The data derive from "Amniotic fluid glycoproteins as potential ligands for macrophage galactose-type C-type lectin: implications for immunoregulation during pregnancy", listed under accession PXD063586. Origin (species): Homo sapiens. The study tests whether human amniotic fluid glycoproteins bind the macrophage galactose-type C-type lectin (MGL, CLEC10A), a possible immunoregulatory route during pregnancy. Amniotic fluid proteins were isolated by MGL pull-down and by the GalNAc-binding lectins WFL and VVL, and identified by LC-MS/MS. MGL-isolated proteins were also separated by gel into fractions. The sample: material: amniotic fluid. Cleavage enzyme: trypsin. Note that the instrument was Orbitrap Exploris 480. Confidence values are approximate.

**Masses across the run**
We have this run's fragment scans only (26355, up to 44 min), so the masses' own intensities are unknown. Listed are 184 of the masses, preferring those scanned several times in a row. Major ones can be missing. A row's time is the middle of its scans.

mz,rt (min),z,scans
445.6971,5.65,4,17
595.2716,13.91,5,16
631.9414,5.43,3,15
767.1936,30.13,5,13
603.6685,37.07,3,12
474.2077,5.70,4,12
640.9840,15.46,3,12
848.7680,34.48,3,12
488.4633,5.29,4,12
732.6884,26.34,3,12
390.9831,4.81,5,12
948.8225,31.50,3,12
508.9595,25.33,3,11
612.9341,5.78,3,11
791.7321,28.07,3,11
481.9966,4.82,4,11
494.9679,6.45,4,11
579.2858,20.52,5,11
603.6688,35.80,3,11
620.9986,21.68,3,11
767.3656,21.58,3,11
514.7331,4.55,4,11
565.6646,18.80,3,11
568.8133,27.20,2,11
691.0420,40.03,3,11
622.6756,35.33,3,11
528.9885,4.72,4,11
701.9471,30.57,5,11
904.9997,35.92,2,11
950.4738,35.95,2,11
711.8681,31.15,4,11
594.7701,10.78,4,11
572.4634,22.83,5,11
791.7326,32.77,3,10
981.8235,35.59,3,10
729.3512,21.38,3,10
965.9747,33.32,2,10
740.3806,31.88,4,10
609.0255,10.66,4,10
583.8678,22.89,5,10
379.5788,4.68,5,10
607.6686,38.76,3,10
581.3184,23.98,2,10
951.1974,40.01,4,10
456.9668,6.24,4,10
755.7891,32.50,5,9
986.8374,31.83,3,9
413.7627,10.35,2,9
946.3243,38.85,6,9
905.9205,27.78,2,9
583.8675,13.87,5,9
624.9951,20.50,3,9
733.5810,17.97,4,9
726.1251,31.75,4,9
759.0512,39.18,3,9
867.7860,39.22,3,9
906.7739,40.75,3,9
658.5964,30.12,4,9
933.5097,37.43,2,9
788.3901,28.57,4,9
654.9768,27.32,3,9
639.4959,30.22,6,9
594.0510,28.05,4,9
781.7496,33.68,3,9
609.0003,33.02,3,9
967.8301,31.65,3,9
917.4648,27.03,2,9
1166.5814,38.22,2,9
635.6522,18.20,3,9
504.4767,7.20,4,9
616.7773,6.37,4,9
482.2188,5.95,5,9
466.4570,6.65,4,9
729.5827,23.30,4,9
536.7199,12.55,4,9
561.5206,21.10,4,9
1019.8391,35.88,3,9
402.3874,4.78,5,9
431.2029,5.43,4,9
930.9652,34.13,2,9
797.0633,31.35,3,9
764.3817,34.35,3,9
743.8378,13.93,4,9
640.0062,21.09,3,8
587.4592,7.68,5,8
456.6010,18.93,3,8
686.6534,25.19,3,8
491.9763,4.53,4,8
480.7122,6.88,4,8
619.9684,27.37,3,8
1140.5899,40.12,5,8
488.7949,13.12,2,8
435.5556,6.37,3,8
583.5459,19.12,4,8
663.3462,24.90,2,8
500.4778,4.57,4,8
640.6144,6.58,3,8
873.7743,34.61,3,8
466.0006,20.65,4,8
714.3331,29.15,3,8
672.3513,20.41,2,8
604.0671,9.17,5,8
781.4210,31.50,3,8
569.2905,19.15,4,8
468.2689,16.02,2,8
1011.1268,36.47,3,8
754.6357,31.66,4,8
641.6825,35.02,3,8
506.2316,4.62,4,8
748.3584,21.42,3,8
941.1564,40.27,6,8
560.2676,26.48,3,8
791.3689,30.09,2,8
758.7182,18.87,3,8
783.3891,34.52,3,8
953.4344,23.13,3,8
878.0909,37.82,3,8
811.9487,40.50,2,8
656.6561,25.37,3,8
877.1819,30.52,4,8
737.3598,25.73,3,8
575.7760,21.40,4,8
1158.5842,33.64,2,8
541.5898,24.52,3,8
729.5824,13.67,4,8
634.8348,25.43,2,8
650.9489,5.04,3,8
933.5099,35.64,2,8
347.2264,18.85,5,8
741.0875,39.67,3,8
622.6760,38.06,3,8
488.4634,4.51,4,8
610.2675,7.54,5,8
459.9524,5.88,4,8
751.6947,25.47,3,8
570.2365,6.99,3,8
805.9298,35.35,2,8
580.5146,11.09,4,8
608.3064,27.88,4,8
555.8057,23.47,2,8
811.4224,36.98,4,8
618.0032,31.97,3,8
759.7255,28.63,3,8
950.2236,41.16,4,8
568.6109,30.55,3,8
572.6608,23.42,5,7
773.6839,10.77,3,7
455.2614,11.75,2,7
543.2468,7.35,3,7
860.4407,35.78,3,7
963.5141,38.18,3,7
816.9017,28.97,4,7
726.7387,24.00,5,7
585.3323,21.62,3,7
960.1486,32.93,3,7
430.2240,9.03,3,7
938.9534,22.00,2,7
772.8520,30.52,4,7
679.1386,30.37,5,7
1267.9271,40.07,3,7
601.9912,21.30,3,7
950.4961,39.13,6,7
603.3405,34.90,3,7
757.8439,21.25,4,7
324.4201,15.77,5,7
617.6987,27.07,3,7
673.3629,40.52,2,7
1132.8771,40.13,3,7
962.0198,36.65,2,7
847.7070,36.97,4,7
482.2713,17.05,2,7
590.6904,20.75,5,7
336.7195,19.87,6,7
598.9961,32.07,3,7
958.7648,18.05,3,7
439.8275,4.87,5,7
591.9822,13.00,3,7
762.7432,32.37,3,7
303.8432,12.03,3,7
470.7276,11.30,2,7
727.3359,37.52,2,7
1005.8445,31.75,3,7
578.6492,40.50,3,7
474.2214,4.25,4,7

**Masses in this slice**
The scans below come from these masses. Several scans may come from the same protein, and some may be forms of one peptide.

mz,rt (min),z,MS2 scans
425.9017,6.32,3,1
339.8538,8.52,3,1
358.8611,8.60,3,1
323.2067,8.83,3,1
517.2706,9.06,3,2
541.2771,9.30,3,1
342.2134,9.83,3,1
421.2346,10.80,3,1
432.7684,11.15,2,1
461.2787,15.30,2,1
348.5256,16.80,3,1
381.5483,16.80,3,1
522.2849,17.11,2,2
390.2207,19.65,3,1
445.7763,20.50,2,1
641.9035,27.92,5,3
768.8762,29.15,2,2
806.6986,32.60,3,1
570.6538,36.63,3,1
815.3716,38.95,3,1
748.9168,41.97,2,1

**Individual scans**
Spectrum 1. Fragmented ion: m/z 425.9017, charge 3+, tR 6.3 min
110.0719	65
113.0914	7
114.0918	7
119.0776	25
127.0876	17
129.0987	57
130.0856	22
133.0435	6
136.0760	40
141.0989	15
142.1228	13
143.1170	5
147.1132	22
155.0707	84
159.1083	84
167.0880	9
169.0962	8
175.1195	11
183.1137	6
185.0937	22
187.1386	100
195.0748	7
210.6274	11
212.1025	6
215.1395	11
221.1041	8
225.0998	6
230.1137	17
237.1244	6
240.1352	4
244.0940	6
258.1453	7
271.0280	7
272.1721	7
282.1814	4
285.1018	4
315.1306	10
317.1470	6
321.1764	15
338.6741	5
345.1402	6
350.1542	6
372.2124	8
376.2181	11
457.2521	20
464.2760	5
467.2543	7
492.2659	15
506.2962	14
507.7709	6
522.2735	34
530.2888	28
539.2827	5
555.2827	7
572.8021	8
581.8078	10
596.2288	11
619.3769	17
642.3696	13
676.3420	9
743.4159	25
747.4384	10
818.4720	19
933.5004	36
Fragment annotation:
- y_1, 147.1132
- y_3, 321.1764
- y_4, 506.2962
- y_5, 619.3769
- y_6, 747.4384
- y_7, 818.4720
- y_8, 933.5004
- y_8++, 467.2543
- y_10++, 581.8078
- b_2, 215.1395
- y_1-NH3, 130.0856
- y_9-H2O++, 522.2735
- y_10-H2O++, 572.8021
- int(QDA), 315.1306
- int(TQD), 345.1402
Peptide: ITQDAQLK(+57.02)SSK
Estimated confidence: fairly high, 90%
Protein: Corticosteroid-binding globulin (SERPINA6, P08185)

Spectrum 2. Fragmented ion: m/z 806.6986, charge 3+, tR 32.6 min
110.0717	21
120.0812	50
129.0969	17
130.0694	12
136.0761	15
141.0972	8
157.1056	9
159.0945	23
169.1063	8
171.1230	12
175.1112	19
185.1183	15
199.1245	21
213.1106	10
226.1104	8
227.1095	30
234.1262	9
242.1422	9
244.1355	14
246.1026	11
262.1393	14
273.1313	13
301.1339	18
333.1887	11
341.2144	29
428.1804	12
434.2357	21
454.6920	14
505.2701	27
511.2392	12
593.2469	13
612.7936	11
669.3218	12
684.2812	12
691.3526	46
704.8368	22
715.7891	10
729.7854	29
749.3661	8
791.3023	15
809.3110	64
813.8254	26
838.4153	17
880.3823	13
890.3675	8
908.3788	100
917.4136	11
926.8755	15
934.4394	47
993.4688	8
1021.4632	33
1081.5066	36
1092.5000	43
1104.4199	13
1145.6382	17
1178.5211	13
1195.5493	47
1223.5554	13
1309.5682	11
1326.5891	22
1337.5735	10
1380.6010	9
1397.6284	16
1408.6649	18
Fragment annotation:
- y_3, 333.1887
- y_4, 434.2357
- y_5, 505.2701
- y_6, 691.3526
- y_8, 934.4394
- y_9, 1081.5066
- y_10, 1195.5493
- y_11, 1326.5891
- y_12, 1397.6284
- b_6, 809.3110
- b_7, 908.3788
- b_7++, 454.6920
- b_8, 1021.4632
- b_8++, 511.2392
- b_9, 1092.5000
- b_11, 1337.5735
- y_5-H2O++, 244.1355
- y_8-NH3, 917.4136
- y_10-NH3, 1178.5211
- y_11-NH3, 1309.5682
- y_12-NH3, 1380.6010
- b_6-H2O, 791.3023
- b_7-H2O, 890.3675
- a_2, 273.1313
- a_7, 880.3823
- a_8, 993.4688
- imm(H), 110.0717
- imm(F), 120.0812
- imm(Y), 136.0761
- imm(W), 159.0945
Peptide: HYYESEVLAMNFQDWATASR
Estimated confidence: high, 99%
Protein: Corticosteroid-binding globulin (SERPINA6, P08185)

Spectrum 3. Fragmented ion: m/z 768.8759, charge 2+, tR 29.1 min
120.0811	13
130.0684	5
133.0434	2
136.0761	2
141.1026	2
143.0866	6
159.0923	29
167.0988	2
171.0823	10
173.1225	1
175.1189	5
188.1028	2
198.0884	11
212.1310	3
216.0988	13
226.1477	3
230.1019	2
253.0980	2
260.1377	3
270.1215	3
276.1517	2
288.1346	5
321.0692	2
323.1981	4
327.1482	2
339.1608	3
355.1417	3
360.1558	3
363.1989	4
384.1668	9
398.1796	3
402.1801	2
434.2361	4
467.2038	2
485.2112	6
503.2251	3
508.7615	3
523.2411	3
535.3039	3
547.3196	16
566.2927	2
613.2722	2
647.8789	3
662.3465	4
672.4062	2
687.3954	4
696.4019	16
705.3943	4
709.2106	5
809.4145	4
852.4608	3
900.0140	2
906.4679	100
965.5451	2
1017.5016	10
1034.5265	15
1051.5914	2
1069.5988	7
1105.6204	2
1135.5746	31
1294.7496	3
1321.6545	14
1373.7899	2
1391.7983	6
Fragment annotation:
- y_1, 175.1189
- y_3, 363.1989
- y_4, 434.2361
- y_5, 547.3196
- y_6, 662.3465
- y_7, 809.4145
- y_8, 906.4679
- y_9, 1034.5265
- y_10, 1135.5746
- y_11, 1321.6545
- b_2, 216.0988
- b_3, 402.1801
- b_4, 503.2251
- y_9-NH3, 1017.5016
- y_9-H2O++, 508.7615
- b_2-H2O, 198.0884
- b_3-H2O, 384.1668
- b_4-H2O, 485.2112
- b_5-H2O, 613.2722
- a_2, 188.1028
- int(TW-CO), 260.1377
- int(TW-H2O), 270.1215
- int(TW), 288.1346
- int(PFD), 360.1558
- imm(F), 120.0811
- imm(W), 159.0923
Peptide: (+57.02)-GTWTQPFDLASTR
Estimated confidence: medium, 70%
Alternatives: none of these - very low, 30%
Protein: Corticosteroid-binding globulin (SERPINA6, P08185), if the peptide is right

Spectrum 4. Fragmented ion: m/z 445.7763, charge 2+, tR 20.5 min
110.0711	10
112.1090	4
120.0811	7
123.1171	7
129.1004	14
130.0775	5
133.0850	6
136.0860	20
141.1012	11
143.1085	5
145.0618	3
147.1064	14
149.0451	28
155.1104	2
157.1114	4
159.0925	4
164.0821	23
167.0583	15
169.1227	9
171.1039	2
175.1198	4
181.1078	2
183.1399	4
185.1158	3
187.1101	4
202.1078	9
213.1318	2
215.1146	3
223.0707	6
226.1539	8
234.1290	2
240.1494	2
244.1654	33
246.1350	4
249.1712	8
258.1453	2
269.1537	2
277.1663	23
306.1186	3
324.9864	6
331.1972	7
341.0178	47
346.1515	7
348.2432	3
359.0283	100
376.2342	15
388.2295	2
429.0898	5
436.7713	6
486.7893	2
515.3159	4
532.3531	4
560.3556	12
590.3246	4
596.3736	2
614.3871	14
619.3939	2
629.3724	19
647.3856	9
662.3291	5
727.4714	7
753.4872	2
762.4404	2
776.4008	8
Fragment annotation:
- y_2, 244.1654
- y_3, 331.1972
- y_5, 515.3159
- y_6, 614.3871
- y_7, 727.4714
- b_1, 164.0821
- b_2, 277.1663
- b_3, 376.2342
- b_5, 560.3556
- b_6, 647.3856
- y_1-H2O, 129.1004
- y_2-H2O, 226.1539
- y_6-H2O, 596.3736
- b_6-H2O, 629.3724
- a_1, 136.0860
- a_2, 249.1712
- a_3, 348.2432
- a_6, 619.3939
- p-H2O++, 436.7713
- imm(H), 110.0711
Peptide: (+26.02)-HLVALSPK
Estimated confidence: medium, 80%
Alternatives: none of these - very low, 20%
Protein: Corticosteroid-binding globulin (SERPINA6, P08185), if the peptide is right

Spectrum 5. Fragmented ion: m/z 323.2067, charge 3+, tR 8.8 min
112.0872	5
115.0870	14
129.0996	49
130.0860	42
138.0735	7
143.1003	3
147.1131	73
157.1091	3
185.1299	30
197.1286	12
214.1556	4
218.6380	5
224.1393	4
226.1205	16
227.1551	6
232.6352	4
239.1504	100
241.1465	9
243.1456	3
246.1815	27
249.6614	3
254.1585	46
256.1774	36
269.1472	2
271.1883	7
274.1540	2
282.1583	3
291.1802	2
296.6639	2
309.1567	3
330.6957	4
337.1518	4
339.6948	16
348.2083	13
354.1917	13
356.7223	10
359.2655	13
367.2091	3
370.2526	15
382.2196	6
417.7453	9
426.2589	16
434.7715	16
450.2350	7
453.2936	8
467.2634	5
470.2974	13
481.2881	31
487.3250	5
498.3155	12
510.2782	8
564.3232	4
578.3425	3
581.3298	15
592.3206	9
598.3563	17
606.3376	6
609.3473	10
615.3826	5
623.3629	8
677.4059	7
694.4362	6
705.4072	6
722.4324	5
Fragment annotation:
- y_1, 147.1131
- y_2, 246.1815
- y_3, 359.2655
- y_4, 487.3250
- y_5, 615.3826
- y_6++, 356.7223
- y_7++, 434.7715
- b_2, 256.1774
- b_4, 481.2881
- b_4++, 241.1465
- b_5, 609.3473
- b_6, 722.4324
- y_1-NH3, 130.0860
- y_4-NH3, 470.2974
- y_5-NH3, 598.3563
- y_6-NH3++, 348.2083
- y_7-NH3++, 426.2589
- b_2-NH3, 239.1504
- b_4-NH3++, 232.6352
- b_5-NH3, 592.3206
- b_5-NH3++, 296.6639
- b_6-NH3, 705.4072
- a_4, 453.2936
- a_6, 694.4362
- int(PQ), 226.1205
- int(RPQ), 382.2196
- int(PQQL), 467.2634
- int(RPQQ), 510.2782
- imm(R-NH3), 112.0872
Peptide: VRPQQLVK
Estimated confidence: high, 99%
Protein: Inter-alpha-trypsin inhibitor heavy chain H4 (ITIH4, Q14624)

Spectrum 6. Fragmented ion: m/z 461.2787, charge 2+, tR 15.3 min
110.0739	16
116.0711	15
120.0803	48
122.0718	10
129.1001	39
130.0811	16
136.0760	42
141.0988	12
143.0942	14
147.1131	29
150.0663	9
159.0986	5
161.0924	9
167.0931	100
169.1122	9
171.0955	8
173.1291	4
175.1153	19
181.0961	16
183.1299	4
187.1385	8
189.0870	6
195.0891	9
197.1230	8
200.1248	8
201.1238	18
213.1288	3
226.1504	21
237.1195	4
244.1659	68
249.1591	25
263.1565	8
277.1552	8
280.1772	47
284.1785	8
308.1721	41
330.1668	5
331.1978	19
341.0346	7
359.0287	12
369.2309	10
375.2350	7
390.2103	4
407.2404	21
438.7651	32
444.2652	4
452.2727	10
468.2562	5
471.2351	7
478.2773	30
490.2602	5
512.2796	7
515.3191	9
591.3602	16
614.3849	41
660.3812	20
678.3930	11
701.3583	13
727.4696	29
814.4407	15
Fragment annotation:
- y_1, 147.1131
- y_2, 244.1659
- y_3, 331.1978
- y_5, 515.3191
- y_6, 614.3849
- y_7, 727.4696
- b_2, 308.1721
- b_3, 407.2404
- b_4, 478.2773
- b_5, 591.3602
- b_6, 678.3930
- y_5-H2O++, 249.1591
- b_6-H2O, 660.3812
- a_1, 167.0931
- a_2, 280.1772
- p-H2O++, 452.2727
- int(LS-CO), 173.1291
- int(LS), 201.1238
Peptide: H(+57.02)LVALSPK
Estimated confidence: medium, 70%
Alternatives: (+57.02)-HLVALSPK - very low, 20%
Localization is not certain.
Protein: Corticosteroid-binding globulin (SERPINA6, P08185)

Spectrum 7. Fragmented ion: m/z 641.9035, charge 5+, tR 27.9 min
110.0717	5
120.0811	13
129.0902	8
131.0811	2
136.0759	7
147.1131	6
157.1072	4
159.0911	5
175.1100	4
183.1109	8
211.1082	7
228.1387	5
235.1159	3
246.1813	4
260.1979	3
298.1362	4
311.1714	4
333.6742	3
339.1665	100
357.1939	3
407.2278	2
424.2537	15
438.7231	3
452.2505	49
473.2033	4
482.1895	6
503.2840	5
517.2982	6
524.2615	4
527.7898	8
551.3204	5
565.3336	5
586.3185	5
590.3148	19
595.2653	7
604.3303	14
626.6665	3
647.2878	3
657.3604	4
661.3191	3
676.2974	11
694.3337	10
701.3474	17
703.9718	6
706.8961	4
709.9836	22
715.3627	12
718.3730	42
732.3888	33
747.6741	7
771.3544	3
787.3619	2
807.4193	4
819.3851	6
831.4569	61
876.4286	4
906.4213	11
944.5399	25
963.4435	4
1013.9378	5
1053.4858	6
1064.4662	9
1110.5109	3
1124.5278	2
Fragment annotation:
- y_3, 524.2615
- y_4, 661.3191
- y_6, 819.3851
- y_7, 906.4213
- y_8, 1053.4858
- y_9, 1124.5278
- y_16+++, 647.2878
- y_17++, 1013.9378
- y_17+++, 676.2974
- y_18++, 1064.4662
- y_18+++, 709.9836
- y_19+++, 747.6741
- y_20+++, 771.3544
- b_5, 595.2653
- b_5++, 298.1362
- b_6, 694.3337
- b_7, 807.4193
- b_11++, 590.3148
- y_1-H2O, 157.1072
- b_8-H2O++, 438.7231
- imm(H), 110.0717
- imm(F), 120.0811
- imm(Y), 136.0759
- imm(W), 159.0911
Peptide: C(+57.02)SPHLVLSALTSDNH(+57.02)GATYAFSGTHYWR
Estimated confidence: low, 55%
Alternatives: C(+57.02)SPHLVLSALTSD(+57.02)NHGATYAFSGTHYWR - very low, 10%; none of these - very low, 35%
Localization is not certain.
Protein: Hemopexin (HPX, P02790), if the peptide is right

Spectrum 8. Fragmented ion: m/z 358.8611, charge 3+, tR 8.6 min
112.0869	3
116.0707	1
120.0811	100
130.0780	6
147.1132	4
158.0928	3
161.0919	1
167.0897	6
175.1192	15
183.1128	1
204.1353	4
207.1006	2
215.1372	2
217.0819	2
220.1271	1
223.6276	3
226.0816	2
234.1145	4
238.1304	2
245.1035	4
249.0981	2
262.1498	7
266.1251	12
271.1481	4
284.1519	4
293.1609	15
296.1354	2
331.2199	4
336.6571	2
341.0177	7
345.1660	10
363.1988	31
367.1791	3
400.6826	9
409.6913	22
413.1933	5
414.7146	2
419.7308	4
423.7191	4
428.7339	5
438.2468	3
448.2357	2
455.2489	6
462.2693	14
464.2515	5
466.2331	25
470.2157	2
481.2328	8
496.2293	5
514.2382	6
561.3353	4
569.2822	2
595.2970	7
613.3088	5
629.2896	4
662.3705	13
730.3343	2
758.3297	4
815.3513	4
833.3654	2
Fragment annotation:
- y_1, 175.1192
- y_2, 262.1498
- y_3, 363.1988
- y_4, 462.2693
- y_5, 561.3353
- y_7++, 428.7339
- y_8++, 464.2515
- b_3, 413.1933
- b_3++, 207.1006
- b_4, 514.2382
- b_5, 613.3088
- y_1-NH3, 158.0928
- y_7-H2O++, 419.7308
- y_8-H2O++, 455.2489
- b_4-H2O, 496.2293
- b_5-H2O, 595.2970
- int(AH(+57.02)-CO), 238.1304
- int(AH(+57.02)), 266.1251
- int(H(+57.02)T), 296.1354
- imm(R-NH3), 112.0869
- imm(F), 120.0811
Peptide: FAH(+57.02)TVVTSR
Estimated confidence: fairly high, 90%
Protein: Inter-alpha-trypsin inhibitor heavy chain H4 (ITIH4, Q14624)

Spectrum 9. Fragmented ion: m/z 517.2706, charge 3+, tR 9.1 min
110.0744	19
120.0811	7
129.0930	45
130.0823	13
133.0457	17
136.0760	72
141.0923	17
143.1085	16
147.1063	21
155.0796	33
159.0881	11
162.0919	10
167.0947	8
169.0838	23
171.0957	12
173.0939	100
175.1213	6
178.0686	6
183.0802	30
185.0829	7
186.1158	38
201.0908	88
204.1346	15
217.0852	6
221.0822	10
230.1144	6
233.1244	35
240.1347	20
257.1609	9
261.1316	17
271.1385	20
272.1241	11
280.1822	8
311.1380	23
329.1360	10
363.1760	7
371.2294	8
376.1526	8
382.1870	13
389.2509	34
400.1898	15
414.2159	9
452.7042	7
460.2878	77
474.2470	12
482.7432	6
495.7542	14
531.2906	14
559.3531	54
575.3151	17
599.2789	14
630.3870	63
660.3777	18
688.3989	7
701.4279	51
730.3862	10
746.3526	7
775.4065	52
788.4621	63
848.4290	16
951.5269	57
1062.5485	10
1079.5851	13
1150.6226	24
Fragment annotation:
- y_2, 204.1346
- y_3, 389.2509
- y_4, 460.2878
- y_5, 559.3531
- y_5++, 280.1822
- y_7, 701.4279
- y_8, 788.4621
- y_9, 951.5269
- y_10, 1079.5851
- y_11, 1150.6226
- b_3, 272.1241
- b_6, 599.2789
- y_10-H2O++, 531.2906
- a_2, 173.0939
- p++, 775.4065
- int(SAA), 230.1144
- int(AK(+57.02)), 257.1609
- int(AQA), 271.1385
- imm(Y), 136.0760
Peptide: AEAQAQYSAAVAK(+57.02)GK
Estimated confidence: low, 55%
Alternatives: AEAQAQYSAAVAKGK(+57.02) - very low, 15%; none of these - very low, 30%
Localization is not certain.
Protein: Inter-alpha-trypsin inhibitor heavy chain H4 (ITIH4, Q14624), if the peptide is right

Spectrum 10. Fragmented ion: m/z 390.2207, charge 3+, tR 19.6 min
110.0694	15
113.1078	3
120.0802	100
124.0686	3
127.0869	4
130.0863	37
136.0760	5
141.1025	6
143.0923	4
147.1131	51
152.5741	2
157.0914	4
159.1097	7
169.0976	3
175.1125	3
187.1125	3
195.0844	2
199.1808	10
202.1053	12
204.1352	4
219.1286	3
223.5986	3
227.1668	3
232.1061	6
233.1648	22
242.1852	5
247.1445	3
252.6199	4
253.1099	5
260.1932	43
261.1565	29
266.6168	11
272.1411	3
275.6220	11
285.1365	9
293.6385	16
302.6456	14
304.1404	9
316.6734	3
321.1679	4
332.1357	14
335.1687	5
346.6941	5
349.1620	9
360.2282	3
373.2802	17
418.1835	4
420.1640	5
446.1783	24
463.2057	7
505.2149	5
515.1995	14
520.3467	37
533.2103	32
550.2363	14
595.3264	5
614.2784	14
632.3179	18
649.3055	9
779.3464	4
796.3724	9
Fragment annotation:
- y_1, 147.1131
- y_3, 373.2802
- y_4, 520.3467
- b_3, 349.1620
- b_4, 463.2057
- b_4++, 232.1061
- b_5, 550.2363
- b_5++, 275.6220
- b_6, 649.3055
- b_7, 796.3724
- y_1-NH3, 130.0863
- y_2-H2O, 242.1852
- b_3-NH3, 332.1357
- b_4-NH3, 446.1783
- b_5-NH3, 533.2103
- b_5-H2O++, 266.6168
- b_7-NH3, 779.3464
- a_1, 127.0869
- a_3, 321.1679
- int(VF), 247.1445
- int(VFL), 360.2282
- imm(H), 110.0694
- imm(F), 120.0802
Peptide: (+26.02)-QGHNSVFLIK
Estimated confidence: medium, 75%
Alternatives: none of these - very low, 25%
Protein: Hemopexin (HPX, P02790), if the peptide is right

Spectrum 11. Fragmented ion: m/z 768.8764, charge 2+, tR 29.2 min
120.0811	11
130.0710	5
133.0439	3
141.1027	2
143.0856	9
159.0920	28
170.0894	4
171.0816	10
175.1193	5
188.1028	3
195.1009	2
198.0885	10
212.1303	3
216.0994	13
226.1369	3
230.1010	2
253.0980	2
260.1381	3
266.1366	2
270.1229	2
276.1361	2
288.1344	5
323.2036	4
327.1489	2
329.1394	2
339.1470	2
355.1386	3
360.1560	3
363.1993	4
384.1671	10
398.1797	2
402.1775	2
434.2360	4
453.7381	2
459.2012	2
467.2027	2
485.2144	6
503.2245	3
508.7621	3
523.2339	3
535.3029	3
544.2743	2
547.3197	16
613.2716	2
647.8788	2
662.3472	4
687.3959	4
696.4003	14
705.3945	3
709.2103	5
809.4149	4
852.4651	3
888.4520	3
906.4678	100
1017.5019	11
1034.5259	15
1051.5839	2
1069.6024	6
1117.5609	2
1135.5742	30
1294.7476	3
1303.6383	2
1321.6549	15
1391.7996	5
Fragment annotation:
- y_1, 175.1193
- y_3, 363.1993
- y_4, 434.2360
- y_5, 547.3197
- y_6, 662.3472
- y_7, 809.4149
- y_8, 906.4678
- y_8++, 453.7381
- y_9, 1034.5259
- y_10, 1135.5742
- y_11, 1321.6549
- b_2, 216.0994
- b_3, 402.1775
- b_4, 503.2245
- y_8-H2O, 888.4520
- y_9-NH3, 1017.5019
- y_9-H2O++, 508.7621
- y_10-H2O, 1117.5609
- y_11-H2O, 1303.6383
- b_2-H2O, 198.0885
- b_3-H2O, 384.1671
- b_4-H2O, 485.2144
- b_5-H2O, 613.2716
- a_2, 188.1028
- int(TW-CO), 260.1381
- int(TW-H2O), 270.1229
- int(TW), 288.1344
- int(PFD), 360.1560
- int(PFDLA), 544.2743
- imm(F), 120.0811
- imm(W), 159.0920
Peptide: (+57.02)-GTWTQPFDLASTR
Estimated confidence: medium, 70%
Alternatives: none of these - very low, 30%
Protein: Corticosteroid-binding globulin (SERPINA6, P08185), if the peptide is right

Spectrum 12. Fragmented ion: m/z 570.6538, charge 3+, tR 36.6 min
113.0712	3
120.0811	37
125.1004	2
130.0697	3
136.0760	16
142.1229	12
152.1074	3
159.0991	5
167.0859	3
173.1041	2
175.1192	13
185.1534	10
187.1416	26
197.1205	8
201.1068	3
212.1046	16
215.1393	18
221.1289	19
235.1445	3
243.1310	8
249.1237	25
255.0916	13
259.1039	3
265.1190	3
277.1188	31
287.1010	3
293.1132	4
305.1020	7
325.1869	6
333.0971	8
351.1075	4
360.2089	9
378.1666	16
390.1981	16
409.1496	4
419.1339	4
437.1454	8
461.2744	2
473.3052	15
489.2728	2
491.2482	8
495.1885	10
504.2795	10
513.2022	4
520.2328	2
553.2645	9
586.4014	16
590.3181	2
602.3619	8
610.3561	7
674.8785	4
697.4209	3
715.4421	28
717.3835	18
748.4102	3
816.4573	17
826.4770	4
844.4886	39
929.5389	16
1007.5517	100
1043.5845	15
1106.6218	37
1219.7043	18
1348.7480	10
Fragment annotation:
- y_1, 175.1192
- y_4, 586.4014
- y_5, 715.4421
- y_6, 844.4886
- y_7, 1007.5517
- y_7++, 504.2795
- y_8, 1106.6218
- y_9, 1219.7043
- y_9++, 610.3561
- y_10, 1348.7480
- y_10++, 674.8785
- y_11++, 748.4102
- b_2, 215.1393
- b_4, 491.2482
- y_6-H2O, 826.4770
- a_2, 187.1416
- int(TF-CO), 221.1289
- int(TF), 249.1237
- int(YE-CO), 265.1190
- int(FE), 277.1188
- int(YE), 293.1132
- int(TFE), 378.1666
- int(FELV), 489.2728
- imm(F), 120.0811
- imm(Y), 136.0760
Peptide: ITFELVYEELLK(+57.02)R
Estimated confidence: medium, 70%
Alternatives: none of these - very low, 30%
Protein: Inter-alpha-trypsin inhibitor heavy chain H4 (ITIH4, Q14624), if the peptide is right

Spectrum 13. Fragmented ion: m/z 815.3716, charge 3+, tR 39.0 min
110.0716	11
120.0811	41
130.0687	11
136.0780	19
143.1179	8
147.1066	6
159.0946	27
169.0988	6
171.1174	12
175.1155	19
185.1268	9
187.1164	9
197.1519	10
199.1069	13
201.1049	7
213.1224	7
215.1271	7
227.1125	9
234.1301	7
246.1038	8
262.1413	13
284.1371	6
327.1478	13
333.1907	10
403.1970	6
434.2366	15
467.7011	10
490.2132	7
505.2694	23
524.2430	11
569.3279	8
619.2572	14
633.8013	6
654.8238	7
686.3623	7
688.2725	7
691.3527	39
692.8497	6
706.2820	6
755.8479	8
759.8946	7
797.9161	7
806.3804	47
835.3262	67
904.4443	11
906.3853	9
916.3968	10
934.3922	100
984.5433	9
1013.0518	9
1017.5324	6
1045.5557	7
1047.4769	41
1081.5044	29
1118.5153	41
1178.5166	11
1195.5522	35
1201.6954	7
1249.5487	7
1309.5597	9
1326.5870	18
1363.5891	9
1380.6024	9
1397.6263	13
Relative to scan 2, the neutral mass is about 26.02 Da heavier. Recurring here: scan 2's y_3, y_4, y_5, y_6, y_9, y_10, y_11 and y_12. Moved by the same mass, divided by the ion's charge: that scan's b_6 to 835.3262, b_7 to 934.3922, b_7++ to 467.7011, b_8 to 1047.4769, b_8++ to 524.2430.
Fragment annotation:
- y_1, 175.1155
- y_3, 333.1907
- y_4, 434.2366
- y_5, 505.2694
- y_6, 691.3527
- y_7, 806.3804
- y_9, 1081.5044
- y_10, 1195.5522
- y_11, 1326.5870
- y_12, 1397.6263
- b_2, 327.1478
- b_3, 490.2132
- b_4, 619.2572
- b_5, 706.2820
- b_6, 835.3262
- b_7, 934.3922
- b_7++, 467.7011
- b_8, 1047.4769
- b_8++, 524.2430
- b_9, 1118.5153
- b_10, 1249.5487
- b_11, 1363.5891
- b_12++, 755.8479
- y_10-NH3, 1178.5166
- y_11-NH3, 1309.5597
- y_12-NH3, 1380.6024
- b_5-H2O, 688.2725
- b_7-H2O, 916.3968
- int(LA), 185.1268
- imm(H), 110.0716
- imm(F), 120.0811
- imm(Y), 136.0780
- imm(W), 159.0946
Peptide: (+26.02)-HYYESEVLAMNFQDWATASR
Estimated confidence: medium, 70%
Alternatives: none of these - very low, 30%
Protein: Corticosteroid-binding globulin (SERPINA6, P08185), if the peptide is right

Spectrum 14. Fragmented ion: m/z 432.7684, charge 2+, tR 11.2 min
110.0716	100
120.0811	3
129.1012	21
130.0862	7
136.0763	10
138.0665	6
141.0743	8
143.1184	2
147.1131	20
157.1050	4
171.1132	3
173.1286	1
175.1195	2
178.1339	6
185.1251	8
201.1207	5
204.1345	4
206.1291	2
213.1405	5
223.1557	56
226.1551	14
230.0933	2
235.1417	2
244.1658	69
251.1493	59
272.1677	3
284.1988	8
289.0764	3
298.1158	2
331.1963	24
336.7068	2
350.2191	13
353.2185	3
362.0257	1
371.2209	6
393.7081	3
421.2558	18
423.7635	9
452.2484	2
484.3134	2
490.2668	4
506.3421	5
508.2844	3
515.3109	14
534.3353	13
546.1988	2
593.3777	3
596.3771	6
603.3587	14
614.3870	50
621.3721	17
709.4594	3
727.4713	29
Fragment annotation:
- y_1, 147.1131
- y_2, 244.1658
- y_3, 331.1963
- y_6, 614.3870
- y_7, 727.4713
- b_2, 251.1493
- b_3, 350.2191
- b_4, 421.2558
- b_5, 534.3353
- b_6, 621.3721
- y_1-H2O, 129.1012
- y_1-NH3, 130.0862
- y_2-H2O, 226.1551
- y_6-H2O, 596.3771
- y_7-H2O, 709.4594
- b_6-H2O, 603.3587
- a_2, 223.1557
- a_5, 506.3421
- a_6, 593.3777
- p-H2O++, 423.7635
- int(VA-CO), 143.1184
- int(VA), 171.1132
- int(LVA), 284.1988
- imm(H), 110.0716
Peptide: HLVALSPK
Estimated confidence: high, 99%
Protein: Corticosteroid-binding globulin (SERPINA6, P08185)

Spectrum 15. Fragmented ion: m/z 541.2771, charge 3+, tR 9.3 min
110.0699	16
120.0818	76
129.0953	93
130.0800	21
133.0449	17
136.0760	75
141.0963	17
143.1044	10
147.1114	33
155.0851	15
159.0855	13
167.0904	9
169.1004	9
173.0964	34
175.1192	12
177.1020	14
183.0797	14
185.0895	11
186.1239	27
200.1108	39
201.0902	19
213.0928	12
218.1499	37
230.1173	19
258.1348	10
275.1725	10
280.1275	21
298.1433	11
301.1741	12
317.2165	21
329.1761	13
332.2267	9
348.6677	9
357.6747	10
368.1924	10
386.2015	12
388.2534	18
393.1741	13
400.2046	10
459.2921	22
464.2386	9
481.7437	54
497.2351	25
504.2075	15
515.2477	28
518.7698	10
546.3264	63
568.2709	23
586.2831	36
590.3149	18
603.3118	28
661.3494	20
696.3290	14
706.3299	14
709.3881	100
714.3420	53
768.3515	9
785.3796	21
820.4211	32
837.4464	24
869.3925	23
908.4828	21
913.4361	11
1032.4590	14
Fragment annotation:
- y_1, 147.1114
- y_2, 218.1499
- y_3, 317.2165
- y_4, 388.2534
- y_5, 459.2921
- y_6, 546.3264
- y_7, 709.3881
- y_8, 837.4464
- y_9, 908.4828
- y_10++, 518.7698
- b_3, 386.2015
- b_4, 515.2477
- b_5, 586.2831
- b_6, 714.3420
- b_6++, 357.6747
- b_7, 785.3796
- b_8, 913.4361
- y_8-NH3, 820.4211
- b_2-NH3, 298.1433
- b_3-H2O, 368.1924
- b_3-NH3++, 185.0895
- b_4-H2O, 497.2351
- b_5-H2O, 568.2709
- b_6-H2O, 696.3290
- b_6-H2O++, 348.6677
- b_7-NH3, 768.3515
- int(YSAA), 393.1741
- imm(Y), 136.0760
Peptide: (+57.02)-EKAEAQAQYSAAVAK
Estimated confidence: very low, 35%
Alternatives: EK(+57.02)AEAQAQYSAAVAK - very low, 35%; E(+57.02)KAEAQAQYSAAVAK - very low, 10%; none of these - very low, 20%
Localization is not certain.
Protein: Inter-alpha-trypsin inhibitor heavy chain H4 (ITIH4, Q14624), if the peptide is right

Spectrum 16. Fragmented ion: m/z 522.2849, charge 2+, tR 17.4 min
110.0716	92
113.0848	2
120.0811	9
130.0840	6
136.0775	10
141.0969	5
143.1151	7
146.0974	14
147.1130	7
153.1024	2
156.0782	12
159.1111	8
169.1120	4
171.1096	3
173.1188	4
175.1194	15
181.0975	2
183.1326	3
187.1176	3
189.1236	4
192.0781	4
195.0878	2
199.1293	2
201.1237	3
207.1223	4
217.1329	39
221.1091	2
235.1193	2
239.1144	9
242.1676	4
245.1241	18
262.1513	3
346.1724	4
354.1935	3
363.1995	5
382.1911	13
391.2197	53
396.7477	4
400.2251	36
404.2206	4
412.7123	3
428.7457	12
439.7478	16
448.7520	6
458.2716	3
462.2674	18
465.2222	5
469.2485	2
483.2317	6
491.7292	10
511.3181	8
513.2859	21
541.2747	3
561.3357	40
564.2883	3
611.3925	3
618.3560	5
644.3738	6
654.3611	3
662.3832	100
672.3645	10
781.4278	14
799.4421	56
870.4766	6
Against scan 8, this peptide measures about 31.01 Da lighter. Recurring here: that scan's y_1, y_2, y_3, y_4 and y_5. Moved by the same mass: that scan's b_3 to 382.1911, b_4 to 483.2317.
Fragment annotation:
- y_1, 175.1194
- y_2, 262.1513
- y_3, 363.1995
- y_4, 462.2674
- y_5, 561.3357
- y_6, 662.3832
- y_7, 799.4421
- y_7++, 400.2251
- y_8, 870.4766
- b_3, 382.1911
- b_4, 483.2317
- y_3-NH3, 346.1724
- y_6-H2O, 644.3738
- y_7-H2O, 781.4278
- y_7-H2O++, 391.2197
- b_4-H2O, 465.2222
- b_5-H2O, 564.2883
- a_1, 146.0974
- a_2, 217.1329
- a_3, 354.1935
- int(TV), 201.1237
- int(HT), 239.1144
- imm(H), 110.0716
- imm(F), 120.0811
Peptide: (+26.02)-FAHTVVTSR
Estimated confidence: fairly high, 90%
Protein: Inter-alpha-trypsin inhibitor heavy chain H4 (ITIH4, Q14624)

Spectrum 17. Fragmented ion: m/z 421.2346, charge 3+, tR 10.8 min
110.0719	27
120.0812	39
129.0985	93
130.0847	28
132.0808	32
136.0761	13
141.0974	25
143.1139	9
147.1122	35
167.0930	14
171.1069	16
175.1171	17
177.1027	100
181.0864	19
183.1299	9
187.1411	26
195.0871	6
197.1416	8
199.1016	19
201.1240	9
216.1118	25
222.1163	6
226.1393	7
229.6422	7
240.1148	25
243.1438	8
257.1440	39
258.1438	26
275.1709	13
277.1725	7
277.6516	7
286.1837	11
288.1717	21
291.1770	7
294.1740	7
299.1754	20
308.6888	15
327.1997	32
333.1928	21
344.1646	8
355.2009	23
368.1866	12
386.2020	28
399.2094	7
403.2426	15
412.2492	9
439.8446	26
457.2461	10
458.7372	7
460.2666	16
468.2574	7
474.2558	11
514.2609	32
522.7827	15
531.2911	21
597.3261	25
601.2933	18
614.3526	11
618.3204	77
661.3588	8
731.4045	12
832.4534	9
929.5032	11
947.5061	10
Fragment annotation:
- y_1, 147.1122
- y_2, 275.1709
- y_5, 618.3204
- y_7, 832.4534
- y_8, 929.5032
- b_2, 333.1928
- b_4, 531.2911
- b_6, 731.4045
- y_1-NH3, 130.0847
- y_2-NH3, 258.1438
- y_3-NH3, 386.2020
- y_5-NH3, 601.2933
- b_4-NH3, 514.2609
- b_4-H2O++, 257.1440
- imm(F), 120.0812
Peptide: FK(+57.02)PTLSQQQK
Estimated confidence: low, 40%
Alternatives: (+57.02)-FKPTLSQQQK - very low, 35%; none of these - very low, 25%
Localization is not certain.
Protein: Inter-alpha-trypsin inhibitor heavy chain H4 (ITIH4, Q14624), if the peptide is right

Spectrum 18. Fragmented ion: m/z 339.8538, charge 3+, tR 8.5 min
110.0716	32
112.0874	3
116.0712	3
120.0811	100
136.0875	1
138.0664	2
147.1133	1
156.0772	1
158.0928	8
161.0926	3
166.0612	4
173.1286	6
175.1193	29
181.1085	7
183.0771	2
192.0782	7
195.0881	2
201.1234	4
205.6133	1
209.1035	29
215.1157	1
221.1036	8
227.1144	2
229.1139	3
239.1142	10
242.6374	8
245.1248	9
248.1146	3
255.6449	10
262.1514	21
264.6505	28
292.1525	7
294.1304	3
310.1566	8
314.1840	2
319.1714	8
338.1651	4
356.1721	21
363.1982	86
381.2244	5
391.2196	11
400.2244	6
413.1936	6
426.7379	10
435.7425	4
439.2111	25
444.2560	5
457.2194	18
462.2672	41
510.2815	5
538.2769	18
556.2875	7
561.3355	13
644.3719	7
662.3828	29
Compared with scan 8, this peptide measures about 57.02 Da lighter. Shared peaks include that scan's y_1, y_2, y_3, y_4 and y_5. Moved by the same mass, divided by the ion's charge: scan 8's b_3 to 356.1721, b_4 to 457.2194, b_5 to 556.2875, y_7++ to 400.2244, y_8++ to 435.7425.
Fragment annotation:
- y_1, 175.1193
- y_2, 262.1514
- y_3, 363.1982
- y_4, 462.2672
- y_5, 561.3355
- y_6, 662.3828
- y_7++, 400.2244
- y_8++, 435.7425
- b_3, 356.1721
- b_4, 457.2194
- b_4++, 229.1139
- b_5, 556.2875
- y_1-NH3, 158.0928
- y_2-NH3, 245.1248
- y_4-H2O, 444.2560
- y_6-H2O, 644.3719
- y_7-H2O++, 391.2196
- y_8-H2O++, 426.7379
- b_3-H2O, 338.1651
- b_4-H2O, 439.2111
- b_5-H2O, 538.2769
- int(TV-CO), 173.1286
- int(AH-CO), 181.1085
- int(TV), 201.1234
- int(AH), 209.1035
- int(HT-H2O), 221.1036
- int(HT), 239.1142
- imm(H), 110.0716
- imm(R-NH3), 112.0874
- imm(F), 120.0811
Peptide: FAHTVVTSR
Estimated confidence: high, 99%
Protein: Inter-alpha-trypsin inhibitor heavy chain H4 (ITIH4, Q14624)

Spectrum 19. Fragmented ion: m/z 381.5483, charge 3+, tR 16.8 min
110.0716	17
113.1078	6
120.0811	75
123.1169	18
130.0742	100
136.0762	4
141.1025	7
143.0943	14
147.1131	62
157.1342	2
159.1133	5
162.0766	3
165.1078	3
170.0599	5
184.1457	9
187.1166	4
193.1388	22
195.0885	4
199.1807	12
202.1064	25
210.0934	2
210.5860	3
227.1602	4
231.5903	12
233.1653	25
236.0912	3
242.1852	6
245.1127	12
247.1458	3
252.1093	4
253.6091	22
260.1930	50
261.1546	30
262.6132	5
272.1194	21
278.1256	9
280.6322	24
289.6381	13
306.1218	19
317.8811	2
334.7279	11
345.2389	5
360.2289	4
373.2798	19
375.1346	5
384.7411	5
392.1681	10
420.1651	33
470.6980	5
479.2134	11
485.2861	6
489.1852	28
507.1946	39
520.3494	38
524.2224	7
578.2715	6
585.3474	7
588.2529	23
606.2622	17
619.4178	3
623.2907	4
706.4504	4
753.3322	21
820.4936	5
Fragment annotation:
- y_1, 147.1131
- y_2, 260.1930
- y_3, 373.2798
- y_4, 520.3494
- y_5, 619.4178
- y_6, 706.4504
- y_7, 820.4936
- b_3++, 162.0766
- b_5, 524.2224
- b_5++, 262.6132
- b_6, 623.2907
- y_2-H2O, 242.1852
- b_3-NH3, 306.1218
- b_4-NH3, 420.1651
- b_4-H2O++, 210.0934
- b_4-NH3++, 210.5860
- b_5-NH3, 507.1946
- b_5-H2O++, 253.6091
- b_6-NH3, 606.2622
- b_7-NH3, 753.3322
- int(GH), 195.0885
- int(VF), 247.1458
- int(HN), 252.1093
- int(VFL), 360.2289
- imm(H), 110.0716
- imm(F), 120.0811
Peptide: QGHNSVFLIK
Estimated confidence: high, 99%
Protein: Hemopexin (HPX, P02790)

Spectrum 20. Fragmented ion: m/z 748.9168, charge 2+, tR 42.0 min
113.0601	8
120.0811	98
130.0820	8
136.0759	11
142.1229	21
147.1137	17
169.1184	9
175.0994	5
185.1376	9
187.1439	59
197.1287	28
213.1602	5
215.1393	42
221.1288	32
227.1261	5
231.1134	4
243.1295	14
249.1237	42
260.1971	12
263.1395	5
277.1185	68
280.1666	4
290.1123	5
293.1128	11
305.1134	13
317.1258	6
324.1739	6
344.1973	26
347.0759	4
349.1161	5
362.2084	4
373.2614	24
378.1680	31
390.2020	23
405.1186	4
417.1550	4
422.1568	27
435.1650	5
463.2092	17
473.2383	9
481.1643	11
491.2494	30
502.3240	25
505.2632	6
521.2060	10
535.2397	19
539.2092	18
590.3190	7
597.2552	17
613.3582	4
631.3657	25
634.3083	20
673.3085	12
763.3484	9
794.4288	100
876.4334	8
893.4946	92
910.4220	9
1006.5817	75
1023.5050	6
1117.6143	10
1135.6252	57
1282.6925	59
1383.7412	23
Fragment annotation:
- y_1, 147.1137
- y_2, 260.1971
- y_4, 502.3240
- y_5, 631.3657
- y_6, 794.4288
- y_7, 893.4946
- y_8, 1006.5817
- y_9, 1135.6252
- y_10, 1282.6925
- y_11, 1383.7412
- b_2, 215.1393
- b_3, 362.2084
- b_4, 491.2494
- y_5-H2O, 613.3582
- y_9-H2O, 1117.6143
- b_2-H2O, 197.1287
- b_3-H2O, 344.1973
- b_4-H2O, 473.2383
- a_2, 187.1439
- int(LV), 213.1602
- int(TF-CO), 221.1288
- int(TF-H2O), 231.1134
- int(TF), 249.1237
- int(VY), 263.1395
- int(FE), 277.1185
- int(YE), 293.1128
- int(TFE), 378.1680
- int(FEL), 390.2020
- int(YEE), 422.1568
- int(ELVY), 505.2632
- int(YEEL), 535.2397
- imm(F), 120.0811
- imm(Y), 136.0759
Peptide: ITFELVYEELLK
Estimated confidence: high, 99%
Protein: Inter-alpha-trypsin inhibitor heavy chain H4 (ITIH4, Q14624)

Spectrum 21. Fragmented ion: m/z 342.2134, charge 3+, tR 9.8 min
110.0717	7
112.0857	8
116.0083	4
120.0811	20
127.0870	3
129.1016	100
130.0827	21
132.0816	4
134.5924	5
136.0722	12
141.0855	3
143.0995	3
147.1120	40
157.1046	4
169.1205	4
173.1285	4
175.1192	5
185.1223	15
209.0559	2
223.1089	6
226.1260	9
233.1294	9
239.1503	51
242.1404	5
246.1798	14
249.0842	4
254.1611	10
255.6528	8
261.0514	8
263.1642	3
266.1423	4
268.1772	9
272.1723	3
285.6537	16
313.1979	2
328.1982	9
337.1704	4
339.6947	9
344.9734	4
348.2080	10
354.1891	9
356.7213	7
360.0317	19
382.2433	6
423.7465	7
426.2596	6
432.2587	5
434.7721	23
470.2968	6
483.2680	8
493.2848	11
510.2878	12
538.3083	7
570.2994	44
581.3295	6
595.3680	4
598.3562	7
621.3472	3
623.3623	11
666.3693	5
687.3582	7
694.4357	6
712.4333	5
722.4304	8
Compared with scan 5, the neutral mass is about 57.02 Da heavier. Shared peaks include scan 5's y_1, y_2, y_6++ and y_7++. Shifted by that mass: that scan's b_2 to 313.1979, b_4 to 538.3083, b_5 to 666.3693.
Fragment annotation:
- y_1, 147.1120
- y_2, 246.1798
- y_6, 712.4333
- y_6++, 356.7213
- y_7++, 434.7721
- b_2, 313.1979
- b_2++, 157.1046
- b_4, 538.3083
- b_5, 666.3693
- y_4-NH3, 470.2968
- y_5-NH3, 598.3562
- y_6-NH3++, 348.2080
- y_7-NH3++, 426.2596
- a_1, 129.1016
- imm(R-NH3), 112.0857
Peptide: (+57.02)-VRPQQLVK
Estimated confidence: fairly high, 85%
Alternatives: none of these - very low, 15%
Protein: Inter-alpha-trypsin inhibitor heavy chain H4 (ITIH4, Q14624)

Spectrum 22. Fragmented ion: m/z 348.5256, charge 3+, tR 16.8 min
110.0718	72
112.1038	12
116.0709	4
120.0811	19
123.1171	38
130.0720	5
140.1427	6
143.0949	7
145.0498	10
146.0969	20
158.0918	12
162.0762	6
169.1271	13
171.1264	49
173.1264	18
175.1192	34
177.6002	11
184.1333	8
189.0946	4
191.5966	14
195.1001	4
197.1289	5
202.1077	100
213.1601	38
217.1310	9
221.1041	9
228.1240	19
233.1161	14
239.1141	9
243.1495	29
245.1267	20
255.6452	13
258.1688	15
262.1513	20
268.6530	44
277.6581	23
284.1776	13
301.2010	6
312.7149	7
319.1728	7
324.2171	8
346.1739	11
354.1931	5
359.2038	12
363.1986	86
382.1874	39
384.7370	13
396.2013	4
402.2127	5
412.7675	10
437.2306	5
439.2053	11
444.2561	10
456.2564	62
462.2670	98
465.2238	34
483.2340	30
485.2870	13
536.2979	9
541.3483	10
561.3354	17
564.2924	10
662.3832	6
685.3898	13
Same neutral mass as scan 16, at another charge. The peaks in common include scan 16's b_3, b_4, y_1, y_2, y_3, y_4, y_5 and y_6.
Fragment annotation:
- y_1, 175.1192
- y_2, 262.1513
- y_3, 363.1986
- y_4, 462.2670
- y_5, 561.3354
- y_6, 662.3832
- b_2, 245.1267
- b_3, 382.1874
- b_3++, 191.5966
- b_4, 483.2340
- y_1-NH3, 158.0918
- y_3-NH3, 346.1739
- y_4-H2O, 444.2561
- b_4-H2O, 465.2238
- b_4-H2O++, 233.1161
- b_5-H2O, 564.2924
- a_1, 146.0969
- a_2, 217.1310
- a_3, 354.1931
- int(HT-H2O), 221.1041
- int(HT), 239.1141
- imm(H), 110.0718
- imm(F), 120.0811
Peptide: (+26.02)-FAHTVVTSR
Estimated confidence: medium, 80%
Alternatives: none of these - very low, 20%
Protein: Inter-alpha-trypsin inhibitor heavy chain H4 (ITIH4, Q14624), if the peptide is right

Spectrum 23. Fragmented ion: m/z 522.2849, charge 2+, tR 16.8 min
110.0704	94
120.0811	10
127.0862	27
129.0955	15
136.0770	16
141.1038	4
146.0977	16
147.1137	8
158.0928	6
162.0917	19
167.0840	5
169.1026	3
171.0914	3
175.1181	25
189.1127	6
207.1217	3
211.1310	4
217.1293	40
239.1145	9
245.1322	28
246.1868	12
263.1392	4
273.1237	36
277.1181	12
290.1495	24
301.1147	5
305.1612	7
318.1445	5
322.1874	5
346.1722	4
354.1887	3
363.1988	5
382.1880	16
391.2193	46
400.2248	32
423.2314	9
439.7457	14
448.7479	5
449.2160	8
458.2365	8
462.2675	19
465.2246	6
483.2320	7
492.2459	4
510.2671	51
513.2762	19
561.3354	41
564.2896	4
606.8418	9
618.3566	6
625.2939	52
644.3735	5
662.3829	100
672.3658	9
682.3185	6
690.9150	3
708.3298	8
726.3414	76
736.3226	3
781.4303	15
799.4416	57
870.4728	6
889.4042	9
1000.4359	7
The same precursor as scan 16. Shared peaks include scan 16's y_1, y_3, y_4, y_5, y_6, y_7, y_7++ and y_8.
Fragment annotation:
- y_1, 175.1181
- y_3, 363.1988
- y_4, 462.2675
- y_5, 561.3354
- y_6, 662.3829
- y_7, 799.4416
- y_7++, 400.2248
- y_8, 870.4728
- b_3, 382.1880
- b_4, 483.2320
- y_1-NH3, 158.0928
- y_3-NH3, 346.1722
- y_6-H2O, 644.3735
- y_7-H2O, 781.4303
- y_7-H2O++, 391.2193
- b_4-H2O, 465.2246
- b_5-H2O, 564.2896
- a_1, 146.0977
- a_3, 354.1887
- p-H2O++, 513.2762
- int(HT), 239.1145
- imm(H), 110.0704
- imm(F), 120.0811
Peptide: (+26.02)-FAHTVVTSR
Estimated confidence: fairly high, 85%
Alternatives: none of these - very low, 15%
Protein: Inter-alpha-trypsin inhibitor heavy chain H4 (ITIH4, Q14624)

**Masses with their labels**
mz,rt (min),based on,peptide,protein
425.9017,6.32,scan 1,ITQDAQLK(+57.02)SSK,SERPINA6
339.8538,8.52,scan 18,FAHTVVTSR,ITIH4
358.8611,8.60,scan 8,FAH(+57.02)TVVTSR,ITIH4
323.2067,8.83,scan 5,VRPQQLVK,ITIH4
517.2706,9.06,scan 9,AEAQAQYSAAVAK(+57.02)GK (uncertain),"ITIH4, if the peptide is right"
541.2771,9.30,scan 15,(+57.02)-EKAEAQAQYSAAVAK (only a guess),"ITIH4, if the peptide is right"
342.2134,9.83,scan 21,(+57.02)-VRPQQLVK,ITIH4
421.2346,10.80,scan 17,FK(+57.02)PTLSQQQK (only a guess),"ITIH4, if the peptide is right"
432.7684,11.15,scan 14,HLVALSPK,SERPINA6
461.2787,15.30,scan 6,H(+57.02)LVALSPK (site uncertain),SERPINA6
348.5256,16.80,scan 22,(+26.02)-FAHTVVTSR (uncertain),"ITIH4, if the peptide is right"
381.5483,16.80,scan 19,QGHNSVFLIK,HPX
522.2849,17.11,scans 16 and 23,(+26.02)-FAHTVVTSR,ITIH4
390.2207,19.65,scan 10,(+26.02)-QGHNSVFLIK (uncertain),"HPX, if the peptide is right"
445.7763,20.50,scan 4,(+26.02)-HLVALSPK (uncertain),"SERPINA6, if the peptide is right"
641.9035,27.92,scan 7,C(+57.02)SPHLVLSALTSDNH(+57.02)GATYAFSGTHYWR (uncertain),"HPX, if the peptide is right"
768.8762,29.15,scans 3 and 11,(+57.02)-GTWTQPFDLASTR (uncertain),"SERPINA6, if the peptide is right"
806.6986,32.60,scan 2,HYYESEVLAMNFQDWATASR,SERPINA6
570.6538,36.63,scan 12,ITFELVYEELLK(+57.02)R (uncertain),"ITIH4, if the peptide is right"
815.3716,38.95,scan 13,(+26.02)-HYYESEVLAMNFQDWATASR (uncertain),"SERPINA6, if the peptide is right"
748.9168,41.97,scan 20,ITFELVYEELLK,ITIH4

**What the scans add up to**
- Scans 1, 2, 6 and 14: 3 peptides of Corticosteroid-binding globulin (SERPINA6, P08185). These scans cover residues 53-60, 149-168 and 334-344 of its 405 residues. Scans 3, 4, 11 and 13 may belong here too.
- Scans 5, 8, 16, 18, 20, 21 and 23: 3 peptides of Inter-alpha-trypsin inhibitor heavy chain H4 (ITIH4, Q14624). These scans cover residues 48-56, 140-151 and 163-170 of its 930 residues. Scans 9, 12, 15, 17 and 22 may belong here too.